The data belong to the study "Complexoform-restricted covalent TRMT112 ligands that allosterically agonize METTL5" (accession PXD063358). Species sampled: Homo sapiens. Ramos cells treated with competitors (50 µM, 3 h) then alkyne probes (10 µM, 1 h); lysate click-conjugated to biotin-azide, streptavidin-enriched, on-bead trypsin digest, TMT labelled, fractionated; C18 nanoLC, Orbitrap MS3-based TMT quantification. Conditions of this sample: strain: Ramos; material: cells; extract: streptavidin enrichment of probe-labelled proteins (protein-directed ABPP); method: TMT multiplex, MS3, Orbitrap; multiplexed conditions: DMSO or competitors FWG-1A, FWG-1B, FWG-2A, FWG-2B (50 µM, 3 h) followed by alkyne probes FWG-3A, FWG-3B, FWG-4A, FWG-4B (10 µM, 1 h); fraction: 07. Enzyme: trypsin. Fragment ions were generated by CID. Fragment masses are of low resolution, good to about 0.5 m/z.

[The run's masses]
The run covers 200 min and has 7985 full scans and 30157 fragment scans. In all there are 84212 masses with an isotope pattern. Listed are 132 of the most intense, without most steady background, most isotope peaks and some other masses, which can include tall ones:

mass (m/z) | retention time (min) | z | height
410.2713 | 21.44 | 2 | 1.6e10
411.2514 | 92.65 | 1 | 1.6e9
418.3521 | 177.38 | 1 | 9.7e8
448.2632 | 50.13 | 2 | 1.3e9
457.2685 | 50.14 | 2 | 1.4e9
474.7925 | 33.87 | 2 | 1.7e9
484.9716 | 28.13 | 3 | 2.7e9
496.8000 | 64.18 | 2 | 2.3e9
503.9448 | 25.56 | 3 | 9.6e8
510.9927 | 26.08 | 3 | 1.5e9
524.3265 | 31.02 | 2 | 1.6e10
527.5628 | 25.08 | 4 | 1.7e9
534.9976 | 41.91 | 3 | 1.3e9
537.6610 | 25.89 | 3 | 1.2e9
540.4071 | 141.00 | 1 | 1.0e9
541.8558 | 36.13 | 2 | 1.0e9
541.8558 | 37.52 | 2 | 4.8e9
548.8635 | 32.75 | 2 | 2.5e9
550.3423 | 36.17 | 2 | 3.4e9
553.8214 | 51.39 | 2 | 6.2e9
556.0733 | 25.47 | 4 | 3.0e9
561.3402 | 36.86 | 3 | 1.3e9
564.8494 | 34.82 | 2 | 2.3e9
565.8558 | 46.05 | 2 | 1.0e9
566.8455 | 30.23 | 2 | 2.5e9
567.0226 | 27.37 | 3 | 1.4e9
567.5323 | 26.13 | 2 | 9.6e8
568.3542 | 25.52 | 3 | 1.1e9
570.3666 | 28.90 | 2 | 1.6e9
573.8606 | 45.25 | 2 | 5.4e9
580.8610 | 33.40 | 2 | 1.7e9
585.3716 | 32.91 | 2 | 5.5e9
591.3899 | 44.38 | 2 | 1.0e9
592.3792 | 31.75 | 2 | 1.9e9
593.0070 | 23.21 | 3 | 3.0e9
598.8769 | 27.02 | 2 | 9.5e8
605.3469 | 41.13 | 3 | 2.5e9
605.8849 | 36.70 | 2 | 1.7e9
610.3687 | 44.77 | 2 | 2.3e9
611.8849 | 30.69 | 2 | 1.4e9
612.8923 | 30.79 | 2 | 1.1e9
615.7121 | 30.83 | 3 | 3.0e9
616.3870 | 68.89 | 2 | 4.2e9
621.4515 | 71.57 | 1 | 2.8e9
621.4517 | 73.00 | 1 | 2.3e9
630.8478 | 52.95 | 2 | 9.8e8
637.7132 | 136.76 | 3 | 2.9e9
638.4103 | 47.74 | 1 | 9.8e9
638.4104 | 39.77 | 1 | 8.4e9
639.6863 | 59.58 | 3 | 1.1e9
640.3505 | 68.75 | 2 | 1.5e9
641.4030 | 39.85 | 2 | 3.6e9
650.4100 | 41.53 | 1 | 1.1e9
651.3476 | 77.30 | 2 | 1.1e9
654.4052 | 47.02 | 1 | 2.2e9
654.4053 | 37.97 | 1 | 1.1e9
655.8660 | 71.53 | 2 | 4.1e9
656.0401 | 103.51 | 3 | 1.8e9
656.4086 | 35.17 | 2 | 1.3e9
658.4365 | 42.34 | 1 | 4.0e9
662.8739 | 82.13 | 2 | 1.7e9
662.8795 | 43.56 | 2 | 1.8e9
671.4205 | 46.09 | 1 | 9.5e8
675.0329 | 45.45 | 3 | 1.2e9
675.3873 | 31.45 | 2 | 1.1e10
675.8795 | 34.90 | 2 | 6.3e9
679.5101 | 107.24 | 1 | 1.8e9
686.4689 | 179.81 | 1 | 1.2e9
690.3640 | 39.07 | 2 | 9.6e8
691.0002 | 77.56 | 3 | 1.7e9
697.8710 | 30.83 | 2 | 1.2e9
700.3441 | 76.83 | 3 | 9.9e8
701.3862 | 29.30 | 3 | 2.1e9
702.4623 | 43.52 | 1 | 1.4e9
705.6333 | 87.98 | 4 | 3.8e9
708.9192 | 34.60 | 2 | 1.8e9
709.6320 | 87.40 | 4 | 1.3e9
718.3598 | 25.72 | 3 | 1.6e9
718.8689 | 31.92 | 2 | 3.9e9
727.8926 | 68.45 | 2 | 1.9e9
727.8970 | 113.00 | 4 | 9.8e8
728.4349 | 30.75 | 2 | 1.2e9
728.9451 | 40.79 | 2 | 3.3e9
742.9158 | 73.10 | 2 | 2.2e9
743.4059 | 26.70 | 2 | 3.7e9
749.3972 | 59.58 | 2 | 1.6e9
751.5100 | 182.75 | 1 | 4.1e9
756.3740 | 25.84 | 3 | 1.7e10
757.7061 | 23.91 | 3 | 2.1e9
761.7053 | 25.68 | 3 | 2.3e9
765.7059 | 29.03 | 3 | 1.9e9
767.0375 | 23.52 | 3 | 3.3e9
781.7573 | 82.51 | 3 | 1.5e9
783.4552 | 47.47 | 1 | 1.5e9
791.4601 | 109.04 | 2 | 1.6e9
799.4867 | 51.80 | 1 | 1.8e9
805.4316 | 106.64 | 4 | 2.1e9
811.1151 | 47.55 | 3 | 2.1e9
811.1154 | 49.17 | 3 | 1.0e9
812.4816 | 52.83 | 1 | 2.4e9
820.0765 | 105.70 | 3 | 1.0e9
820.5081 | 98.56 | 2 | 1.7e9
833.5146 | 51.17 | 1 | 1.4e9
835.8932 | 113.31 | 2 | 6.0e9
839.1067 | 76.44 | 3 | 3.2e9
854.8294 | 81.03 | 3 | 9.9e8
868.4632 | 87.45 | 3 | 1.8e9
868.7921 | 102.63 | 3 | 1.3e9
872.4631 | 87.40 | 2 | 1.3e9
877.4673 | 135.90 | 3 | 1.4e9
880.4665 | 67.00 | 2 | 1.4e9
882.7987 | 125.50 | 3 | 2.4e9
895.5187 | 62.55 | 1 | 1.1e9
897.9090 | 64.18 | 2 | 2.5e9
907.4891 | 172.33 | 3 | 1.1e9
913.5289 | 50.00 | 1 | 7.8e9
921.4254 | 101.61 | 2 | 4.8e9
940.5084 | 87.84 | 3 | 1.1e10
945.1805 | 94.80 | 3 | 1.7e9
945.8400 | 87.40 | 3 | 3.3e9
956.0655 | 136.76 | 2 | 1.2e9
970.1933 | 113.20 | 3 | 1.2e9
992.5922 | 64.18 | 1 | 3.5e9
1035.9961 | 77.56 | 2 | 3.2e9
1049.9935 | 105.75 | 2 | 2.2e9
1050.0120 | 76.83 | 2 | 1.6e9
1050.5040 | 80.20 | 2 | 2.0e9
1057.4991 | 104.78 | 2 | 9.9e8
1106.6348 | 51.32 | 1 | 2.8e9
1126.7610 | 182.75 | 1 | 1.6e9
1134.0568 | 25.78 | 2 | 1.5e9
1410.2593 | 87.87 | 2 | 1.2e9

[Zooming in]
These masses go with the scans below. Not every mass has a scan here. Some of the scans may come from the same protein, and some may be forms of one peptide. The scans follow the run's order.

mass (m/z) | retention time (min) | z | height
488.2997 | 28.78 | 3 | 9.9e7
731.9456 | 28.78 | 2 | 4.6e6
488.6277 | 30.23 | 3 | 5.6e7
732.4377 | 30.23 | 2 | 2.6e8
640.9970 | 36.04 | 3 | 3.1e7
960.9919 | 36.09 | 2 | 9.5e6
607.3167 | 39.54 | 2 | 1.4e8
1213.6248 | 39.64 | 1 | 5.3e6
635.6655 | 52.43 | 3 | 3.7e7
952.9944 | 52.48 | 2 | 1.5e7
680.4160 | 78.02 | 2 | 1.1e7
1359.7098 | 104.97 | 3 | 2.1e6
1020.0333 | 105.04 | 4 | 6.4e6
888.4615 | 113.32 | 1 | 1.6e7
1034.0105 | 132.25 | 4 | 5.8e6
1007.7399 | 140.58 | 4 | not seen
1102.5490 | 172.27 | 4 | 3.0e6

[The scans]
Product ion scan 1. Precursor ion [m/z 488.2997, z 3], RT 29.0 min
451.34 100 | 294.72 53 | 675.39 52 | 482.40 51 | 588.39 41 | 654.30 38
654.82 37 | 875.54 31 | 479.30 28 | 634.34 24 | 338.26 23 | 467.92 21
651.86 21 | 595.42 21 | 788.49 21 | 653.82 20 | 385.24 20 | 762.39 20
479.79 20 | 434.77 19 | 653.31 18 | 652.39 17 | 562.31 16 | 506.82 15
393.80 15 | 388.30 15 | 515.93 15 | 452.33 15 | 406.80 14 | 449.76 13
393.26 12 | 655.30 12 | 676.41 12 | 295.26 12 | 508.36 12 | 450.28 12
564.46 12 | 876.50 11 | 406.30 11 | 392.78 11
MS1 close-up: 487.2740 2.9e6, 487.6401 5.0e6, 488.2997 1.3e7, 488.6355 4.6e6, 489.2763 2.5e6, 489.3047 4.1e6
Peak labels:
| m/z | ion |
|---|---|
| 451.34 | y1 |
| 588.39 | y2 |
| 294.72 | y2^2 |
| 562.31 | b2 |
| 875.54 | b5 |
| 406.30 | a1 |
| 675.39 | y3 or b3 |
| 788.49 | y4 or b4 |
| 482.40 | precursor-H2O^3 |
| 452.33 | y1+i |
| 876.50 | b5+i |
Assignment: (+304.21)-EQLLSHK(+304.21)
ID confidence: 0.85
Not ruled out: (+304.21)-TIDQIHK(+304.21) 0.10
More than one sequence is compatible with the scan.
From: E3 ubiquitin-protein ligase listerin (LTN1, O94822)

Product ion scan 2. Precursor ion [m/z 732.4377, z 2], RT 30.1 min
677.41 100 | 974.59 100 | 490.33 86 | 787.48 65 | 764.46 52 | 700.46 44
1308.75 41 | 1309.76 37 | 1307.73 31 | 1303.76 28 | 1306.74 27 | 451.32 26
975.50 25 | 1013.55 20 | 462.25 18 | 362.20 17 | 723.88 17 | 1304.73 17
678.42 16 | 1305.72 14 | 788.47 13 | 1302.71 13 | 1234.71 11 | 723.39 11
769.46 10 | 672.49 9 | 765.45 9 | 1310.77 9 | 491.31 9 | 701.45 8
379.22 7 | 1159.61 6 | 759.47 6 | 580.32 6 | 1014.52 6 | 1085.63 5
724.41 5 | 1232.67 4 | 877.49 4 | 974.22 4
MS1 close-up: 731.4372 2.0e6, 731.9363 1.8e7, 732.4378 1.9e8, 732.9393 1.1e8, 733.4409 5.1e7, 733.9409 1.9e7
Peak labels:
| m/z | ion |
|---|---|
| 451.32 | y1 |
| 580.32 | y2 |
| 677.41 | y3 |
| 764.46 | y4 |
| 877.49 | y5 |
| 974.59 | y6 |
| 362.20 | b1 |
| 490.33 | b2 |
| 700.46 | b4 |
| 787.48 | b5 |
| 1013.55 | b7 |
| 1085.63 | y7-NH3 |
| 769.46 | b5-H2O |
| 462.25 | a2 |
| 672.49 | a4 |
| 759.47 | a5 |
| 723.39 | precursor-H2O^2 |
| 491.31 | b2+i |
| 678.42 | y3+i |
| 701.45 | b4+i |
| 765.45 | y4+i |
| 788.47 | b5+i |
| 975.50 | y6+i |
| 1014.52 | b7+i |
Assignment: (+304.21)-GQPLSPEK(+304.21)
ID confidence: 0.99
From: Immunoglobulin heavy constant mu (IGHM, P01871)

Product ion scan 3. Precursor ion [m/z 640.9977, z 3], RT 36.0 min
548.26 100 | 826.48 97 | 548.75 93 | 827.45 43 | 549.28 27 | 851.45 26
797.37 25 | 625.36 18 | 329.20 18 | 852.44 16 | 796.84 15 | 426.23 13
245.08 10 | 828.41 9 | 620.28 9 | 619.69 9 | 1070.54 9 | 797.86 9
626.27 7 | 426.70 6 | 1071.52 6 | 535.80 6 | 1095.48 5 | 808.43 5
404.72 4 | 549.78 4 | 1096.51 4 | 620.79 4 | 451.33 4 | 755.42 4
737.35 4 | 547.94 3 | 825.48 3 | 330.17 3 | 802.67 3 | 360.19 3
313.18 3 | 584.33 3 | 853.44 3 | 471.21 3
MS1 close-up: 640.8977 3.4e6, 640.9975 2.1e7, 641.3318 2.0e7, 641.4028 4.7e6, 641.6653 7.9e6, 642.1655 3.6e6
Peak labels:
| m/z | ion |
|---|---|
| 329.20 | y3 |
| 625.36 | y6 |
| 313.18 | y6^2 |
| 851.45 | y8 |
| 426.23 | y8^2 |
| 1095.48 | y10 |
| 548.26 | y10^2 |
| 755.42 | b4 |
| 826.48 | b5 |
| 1070.54 | b7 |
| 535.80 | b7^2 |
| 797.37 | b12^2 |
| 808.43 | b5-H2O |
| 626.27 | y6+i |
| 827.45 | b5+i |
| 852.44 | y8+i |
| 1071.52 | b7+i |
| 1096.51 | y10+i |
Assignment: (+304.21)-YVTSAPM(+15.99)PEPQAPGR
ID confidence: 0.90
From: Immunoglobulin heavy constant mu (IGHM, P01871) (or a close relative)

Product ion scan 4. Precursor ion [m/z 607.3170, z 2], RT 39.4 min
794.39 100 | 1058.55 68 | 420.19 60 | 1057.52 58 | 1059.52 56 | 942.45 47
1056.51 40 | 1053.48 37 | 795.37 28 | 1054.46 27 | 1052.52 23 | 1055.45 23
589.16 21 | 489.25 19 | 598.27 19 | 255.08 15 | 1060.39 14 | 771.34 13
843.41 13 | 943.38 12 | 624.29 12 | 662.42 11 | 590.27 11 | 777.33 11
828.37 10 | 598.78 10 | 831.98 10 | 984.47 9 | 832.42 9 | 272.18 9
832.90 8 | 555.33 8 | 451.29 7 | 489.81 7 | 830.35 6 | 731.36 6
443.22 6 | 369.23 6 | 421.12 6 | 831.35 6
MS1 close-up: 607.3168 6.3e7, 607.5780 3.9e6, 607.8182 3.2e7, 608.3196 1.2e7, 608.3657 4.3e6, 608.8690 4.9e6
Peak labels:
| m/z | ion |
|---|---|
| 272.18 | y2 |
| 443.22 | y4 |
| 590.27 | y5 |
| 794.39 | y7 |
| 420.19 | b1 |
| 624.29 | b3 |
| 771.34 | b4 |
| 828.37 | b5 |
| 942.45 | b6 |
| 255.08 | y2-NH3 |
| 777.33 | y7-NH3 |
| 598.27 | precursor-H2O^2 |
| 421.12 | b1+i |
| 795.37 | y7+i |
| 943.38 | b6+i |
Assignment: (+304.21)-DGFFGNPR
ID confidence: 0.99
From: Immunoglobulin heavy constant mu (IGHM, P01871) (or a close relative)

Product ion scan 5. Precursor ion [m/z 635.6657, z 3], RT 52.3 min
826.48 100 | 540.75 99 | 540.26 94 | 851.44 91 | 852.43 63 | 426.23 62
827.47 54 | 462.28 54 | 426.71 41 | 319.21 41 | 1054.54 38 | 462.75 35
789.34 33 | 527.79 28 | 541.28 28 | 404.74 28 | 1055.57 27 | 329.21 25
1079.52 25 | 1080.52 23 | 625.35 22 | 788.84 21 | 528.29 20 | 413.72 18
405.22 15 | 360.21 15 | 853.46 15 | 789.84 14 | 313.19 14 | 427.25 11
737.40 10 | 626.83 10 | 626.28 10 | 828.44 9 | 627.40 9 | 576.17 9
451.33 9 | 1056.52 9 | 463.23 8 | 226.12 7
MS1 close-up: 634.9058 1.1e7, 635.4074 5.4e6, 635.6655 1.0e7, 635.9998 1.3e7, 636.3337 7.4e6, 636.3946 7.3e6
Relative to scan 3, the neutral mass is about 16.00 Da lighter. Shared peaks include that scan's b5, y3, y6, y6^2, y8 and y8^2. Shifted by that mass, divided by the ion's charge: that scan's b7 to 1054.54, b7^2 to 527.79, b12^2 to 789.34, y10 to 1079.52, y10^2 to 540.75.
Peak labels:
| m/z | ion |
|---|---|
| 329.21 | y3 |
| 528.29 | y5 |
| 625.35 | y6 |
| 313.19 | y6^2 |
| 851.44 | y8 |
| 426.23 | y8^2 |
| 1079.52 | y10 |
| 540.75 | y10^2 |
| 826.48 | b5 |
| 413.72 | b5^2 |
| 462.28 | b6^2 |
| 1054.54 | b7 |
| 527.79 | b7^2 |
| 789.34 | b12^2 |
| 576.17 | b8^2 or y11^2 |
| 737.40 | b4-H2O or y7-NH3 |
| 626.28 | y6+i |
| 827.47 | b5+i |
| 852.43 | y8+i |
| 1055.57 | b7+i |
Assignment: (+304.21)-YVTSAPMPEPQAPGR
ID confidence: 0.90
From: Immunoglobulin heavy constant mu (IGHM, P01871) (or a close relative)

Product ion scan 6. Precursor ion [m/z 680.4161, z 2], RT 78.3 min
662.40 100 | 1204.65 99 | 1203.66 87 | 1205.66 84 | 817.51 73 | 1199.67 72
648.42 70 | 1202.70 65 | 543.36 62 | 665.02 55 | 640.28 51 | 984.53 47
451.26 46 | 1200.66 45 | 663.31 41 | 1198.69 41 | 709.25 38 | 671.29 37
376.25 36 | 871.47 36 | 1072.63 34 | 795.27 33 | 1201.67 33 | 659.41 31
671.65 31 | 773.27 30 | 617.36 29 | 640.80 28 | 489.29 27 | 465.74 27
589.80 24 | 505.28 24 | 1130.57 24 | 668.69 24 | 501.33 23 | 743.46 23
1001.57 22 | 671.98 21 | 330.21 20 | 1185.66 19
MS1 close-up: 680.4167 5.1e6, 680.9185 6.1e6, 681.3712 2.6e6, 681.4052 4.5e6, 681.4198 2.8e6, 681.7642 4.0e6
Peak labels:
| m/z | ion |
|---|---|
| 543.36 | y5 |
| 743.46 | y7 |
| 871.47 | y8 |
| 984.53 | y9 |
| 376.25 | b1 |
| 489.29 | b2 |
| 617.36 | b3 |
| 817.51 | b5 |
| 1001.57 | b7 |
| 1072.63 | b8 |
| 1185.66 | b9 |
| 671.29 | precursor-H2O^2 |
Assignment: (+304.21)-ALQAEIAALR
ID confidence: 0.99
From: Centromere protein P (CENPP, Q6IPU0)

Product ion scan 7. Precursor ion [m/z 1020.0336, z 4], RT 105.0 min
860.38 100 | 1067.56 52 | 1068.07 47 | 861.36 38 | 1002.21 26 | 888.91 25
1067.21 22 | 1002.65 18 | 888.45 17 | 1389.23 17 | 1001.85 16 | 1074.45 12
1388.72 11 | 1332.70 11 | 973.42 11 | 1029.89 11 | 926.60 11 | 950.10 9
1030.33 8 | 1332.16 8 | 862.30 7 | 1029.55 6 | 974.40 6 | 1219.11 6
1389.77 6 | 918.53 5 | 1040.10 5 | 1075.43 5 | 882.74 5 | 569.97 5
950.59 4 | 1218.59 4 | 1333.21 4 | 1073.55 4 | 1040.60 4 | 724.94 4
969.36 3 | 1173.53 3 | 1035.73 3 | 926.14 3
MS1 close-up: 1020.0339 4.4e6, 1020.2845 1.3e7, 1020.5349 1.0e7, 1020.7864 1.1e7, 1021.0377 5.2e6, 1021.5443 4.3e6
Peak labels:
| m/z | ion |
|---|---|
| 860.38 | y7 |
| 973.42 | y8 |
| 1074.45 | y9 |
| 1173.53 | y10 |
| 569.97 | b5^2 |
| 724.94 | b8^2 |
| 918.53 | b12^2 |
| 1040.10 | b15^2 |
| 1332.16 | b20^2 |
| 1389.23 | b21^2 |
| 926.60 | y16-H2O^2 |
| 861.36 | y7+i |
| 974.40 | y8+i |
| 1075.43 | y9+i |
Assignment: (+304.21)-K(+304.21)INSSPNVNTTASGVEDLNIIQVTIPDDDNER
ID confidence: 0.90
From: General transcription factor II-I (GTF2I, P78347)

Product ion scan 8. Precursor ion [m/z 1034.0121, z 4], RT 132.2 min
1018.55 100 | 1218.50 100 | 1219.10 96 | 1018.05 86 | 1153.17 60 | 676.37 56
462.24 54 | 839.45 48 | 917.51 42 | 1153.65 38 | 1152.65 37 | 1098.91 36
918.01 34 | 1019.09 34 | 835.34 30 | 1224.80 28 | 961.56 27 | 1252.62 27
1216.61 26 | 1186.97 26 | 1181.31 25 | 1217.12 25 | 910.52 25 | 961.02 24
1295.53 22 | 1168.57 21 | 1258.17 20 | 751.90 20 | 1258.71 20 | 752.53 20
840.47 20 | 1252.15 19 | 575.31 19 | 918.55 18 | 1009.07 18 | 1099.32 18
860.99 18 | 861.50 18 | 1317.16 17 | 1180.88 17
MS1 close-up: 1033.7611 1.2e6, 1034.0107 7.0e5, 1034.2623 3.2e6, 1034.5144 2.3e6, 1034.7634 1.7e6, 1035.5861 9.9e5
Peak labels:
| m/z | ion |
|---|---|
| 462.24 | y4 |
| 575.31 | y5 |
| 676.37 | y6 |
| 839.45 | y7 |
| 910.52 | y8 |
| 1168.57 | y10 |
| 751.90 | b11^2 |
| 860.99 | b13^2 |
| 917.51 | b14^2 |
| 961.02 | b15^2 |
| 1018.05 | b16^2 |
| 1152.65 | b19^2 |
| 1216.61 | b20^2 |
| 1252.62 | b21^2 |
| 1317.16 | b22^2 |
| 840.47 | y7+i |
Assignment: (+304.21)-AM(+15.99)ASINERPVIFALSNPTAQAEC(+57.02)TAEEAYTLTEGR with an M+1 precursor
ID confidence: 0.85
Not ruled out: another sequence or form 0.15
From: NAD-dependent malic enzyme, mitochondrial (ME2, P23368)

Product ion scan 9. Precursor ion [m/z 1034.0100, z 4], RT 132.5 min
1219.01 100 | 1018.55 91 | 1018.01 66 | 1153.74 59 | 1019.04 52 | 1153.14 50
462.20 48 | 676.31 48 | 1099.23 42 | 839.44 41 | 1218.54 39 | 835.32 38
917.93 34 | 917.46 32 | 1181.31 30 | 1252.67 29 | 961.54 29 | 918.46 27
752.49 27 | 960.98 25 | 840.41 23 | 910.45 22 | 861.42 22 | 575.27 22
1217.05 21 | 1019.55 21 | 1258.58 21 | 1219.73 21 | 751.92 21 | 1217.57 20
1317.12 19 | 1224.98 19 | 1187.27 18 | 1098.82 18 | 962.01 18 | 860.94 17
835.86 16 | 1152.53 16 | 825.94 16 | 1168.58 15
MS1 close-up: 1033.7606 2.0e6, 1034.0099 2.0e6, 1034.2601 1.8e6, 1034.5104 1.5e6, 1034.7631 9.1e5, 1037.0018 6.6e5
Peak labels:
| m/z | ion |
|---|---|
| 462.20 | y4 |
| 575.27 | y5 |
| 676.31 | y6 |
| 839.44 | y7 |
| 910.45 | y8 |
| 1168.58 | y10 |
| 752.49 | b11^2 |
| 825.94 | b12^2 |
| 861.42 | b13^2 |
| 917.93 | b14^2 |
| 961.54 | b15^2 |
| 1018.55 | b16^2 |
| 1153.14 | b19^2 |
| 1217.05 | b20^2 |
| 1252.67 | b21^2 |
| 1317.12 | b22^2 |
| 840.41 | y7+i |
Assignment: (+304.21)-AM(+15.99)ASIN(+0.98)ERPVIFALSNPTAQAEC(+57.02)TAEEAYTLTEGR
ID confidence: 0.35
Not ruled out: (+304.21)-AM(+15.99)ASINERPVIFALSNPTAQAEC(+57.02)TAEEAYTLTEGR with an M+1 precursor 0.25; (+304.21)-AM(+15.99)ASINERPVIFALSN(+0.98)PTAQAEC(+57.02)TAEEAYTLTEGR 0.15; (+304.21)-AM(+15.99)ASINERPVIFALSNPTAQ(+0.98)AEC(+57.02)TAEEAYTLTEGR 0.05; another sequence or form 0.20
From: NAD-dependent malic enzyme, mitochondrial (ME2, P23368), if the peptide is right

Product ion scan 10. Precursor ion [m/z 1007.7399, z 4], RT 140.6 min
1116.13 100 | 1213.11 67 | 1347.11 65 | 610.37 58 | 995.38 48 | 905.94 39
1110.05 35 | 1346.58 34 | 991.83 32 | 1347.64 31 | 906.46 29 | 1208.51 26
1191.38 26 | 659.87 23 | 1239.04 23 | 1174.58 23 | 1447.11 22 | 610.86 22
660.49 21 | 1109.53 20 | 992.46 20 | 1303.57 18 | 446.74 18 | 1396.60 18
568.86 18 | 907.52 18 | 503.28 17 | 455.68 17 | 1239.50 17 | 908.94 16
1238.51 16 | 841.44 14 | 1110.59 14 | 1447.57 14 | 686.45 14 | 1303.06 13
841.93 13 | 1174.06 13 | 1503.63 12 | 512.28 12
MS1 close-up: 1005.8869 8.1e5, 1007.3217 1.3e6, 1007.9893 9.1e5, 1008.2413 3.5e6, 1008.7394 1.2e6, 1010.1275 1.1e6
Peak labels:
| m/z | ion |
|---|---|
| 908.94 | y16^2 |
| 1109.53 | y19^2 |
| 1174.06 | y20^2 |
| 1239.04 | y21^2 |
| 1303.57 | y22^2 |
| 1346.58 | y23^2 |
| 1396.60 | y24^2 |
| 1447.11 | y25^2 |
| 686.45 | b3 |
| 455.68 | b5^2 |
| 512.28 | b6^2 |
| 568.86 | b7^2 |
| 841.44 | b12^2 |
| 905.94 | b13^2 |
Assignment: (+304.21)-YFAHSILTVSEEEWNTGETYTC(+57.02)VVAHEALPNR
ID confidence: 0.90
From: Immunoglobulin heavy constant mu (IGHM, P01871)

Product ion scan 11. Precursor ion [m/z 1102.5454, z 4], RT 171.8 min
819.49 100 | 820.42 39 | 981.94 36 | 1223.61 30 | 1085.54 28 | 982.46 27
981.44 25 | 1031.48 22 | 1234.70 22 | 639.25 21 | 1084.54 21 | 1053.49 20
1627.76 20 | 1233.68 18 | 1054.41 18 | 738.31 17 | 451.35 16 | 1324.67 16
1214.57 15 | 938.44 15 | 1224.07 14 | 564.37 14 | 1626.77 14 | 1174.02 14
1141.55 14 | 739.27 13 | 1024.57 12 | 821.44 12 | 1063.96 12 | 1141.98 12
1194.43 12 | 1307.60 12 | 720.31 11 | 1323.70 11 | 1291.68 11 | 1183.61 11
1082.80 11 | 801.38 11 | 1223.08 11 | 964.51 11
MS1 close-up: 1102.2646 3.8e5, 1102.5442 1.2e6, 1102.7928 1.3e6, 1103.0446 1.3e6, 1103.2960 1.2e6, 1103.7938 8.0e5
Peak labels:
| m/z | ion |
|---|---|
| 639.25 | y5 |
| 738.31 | y6 |
| 938.44 | y8 |
| 1053.49 | y9 |
| 981.94 | y18^2 |
| 1031.48 | y19^2 |
| 1141.55 | y21^2 |
| 819.49 | b5 |
| 1233.68 | b9 |
| 1174.02 | b20^2 |
| 1223.61 | b21^2 |
| 1307.60 | b23^2 |
| 801.38 | b5-H2O |
| 720.31 | b4 or y6-H2O |
| 820.42 | b5+i |
Assignment: (+304.21)-EQGTVPGFIGFGTSQSDLGYVPAIQGAEEIDSLVDSDFR with an M+1 precursor
ID confidence: 0.85
Not ruled out: another sequence or form 0.15
From: E3 ubiquitin-protein ligase listerin (LTN1, O94822)

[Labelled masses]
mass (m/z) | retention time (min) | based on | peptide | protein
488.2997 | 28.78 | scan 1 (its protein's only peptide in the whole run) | (+304.21)-EQLLSHK(+304.21) | LTN1 (rests on one peptide)
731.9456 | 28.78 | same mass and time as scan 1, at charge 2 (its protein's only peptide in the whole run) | (+304.21)-EQLLSHK(+304.21) | LTN1 (rests on one peptide)
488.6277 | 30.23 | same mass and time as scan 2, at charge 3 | (+304.21)-GQPLSPEK(+304.21) | IGHM
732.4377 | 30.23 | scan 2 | (+304.21)-GQPLSPEK(+304.21) | IGHM
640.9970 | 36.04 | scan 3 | (+304.21)-YVTSAPM(+15.99)PEPQAPGR | IGHM (or a close relative)
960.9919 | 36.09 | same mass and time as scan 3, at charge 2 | (+304.21)-YVTSAPM(+15.99)PEPQAPGR | IGHM (or a close relative)
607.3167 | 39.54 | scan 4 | (+304.21)-DGFFGNPR | IGHM (or a close relative)
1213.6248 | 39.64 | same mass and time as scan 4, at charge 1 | (+304.21)-DGFFGNPR | IGHM (or a close relative)
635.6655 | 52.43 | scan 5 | (+304.21)-YVTSAPMPEPQAPGR | IGHM (or a close relative)
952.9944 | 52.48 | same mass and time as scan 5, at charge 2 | (+304.21)-YVTSAPMPEPQAPGR | IGHM (or a close relative)
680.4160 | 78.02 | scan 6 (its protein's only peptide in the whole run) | (+304.21)-ALQAEIAALR | CENPP (rests on one peptide)
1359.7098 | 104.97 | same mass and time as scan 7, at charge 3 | (+304.21)-K(+304.21)INSSPNVNTTASGVEDLNIIQVTIPDDDNER | GTF2I
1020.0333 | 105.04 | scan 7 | (+304.21)-K(+304.21)INSSPNVNTTASGVEDLNIIQVTIPDDDNER | GTF2I
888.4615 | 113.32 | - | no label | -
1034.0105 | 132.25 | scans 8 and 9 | (+304.21)-AM(+15.99)ASINERPVIFALSNPTAQAEC(+57.02)TAEEAYTLTEGR with an M+1 precursor | ME2
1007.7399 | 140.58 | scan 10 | (+304.21)-YFAHSILTVSEEEWNTGETYTC(+57.02)VVAHEALPNR | IGHM
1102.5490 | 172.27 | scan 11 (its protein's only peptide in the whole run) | (+304.21)-EQGTVPGFIGFGTSQSDLGYVPAIQGAEEIDSLVDSDFR with an M+1 precursor | LTN1 (rests on one peptide)

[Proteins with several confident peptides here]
- Scans 1 and 11: 2 peptides of E3 ubiquitin-protein ligase listerin (LTN1, O94822). These scans cover residues 28-66 and 1356-1362 of its 1766 residues.
- Scans 2, 3, 4, 5 and 10: 4 peptides of Immunoglobulin heavy constant mu (IGHM, P01871). These scans cover residues 121-128 and 369-423 of its 474 residues. 2 of the peptides could also come from a close relative.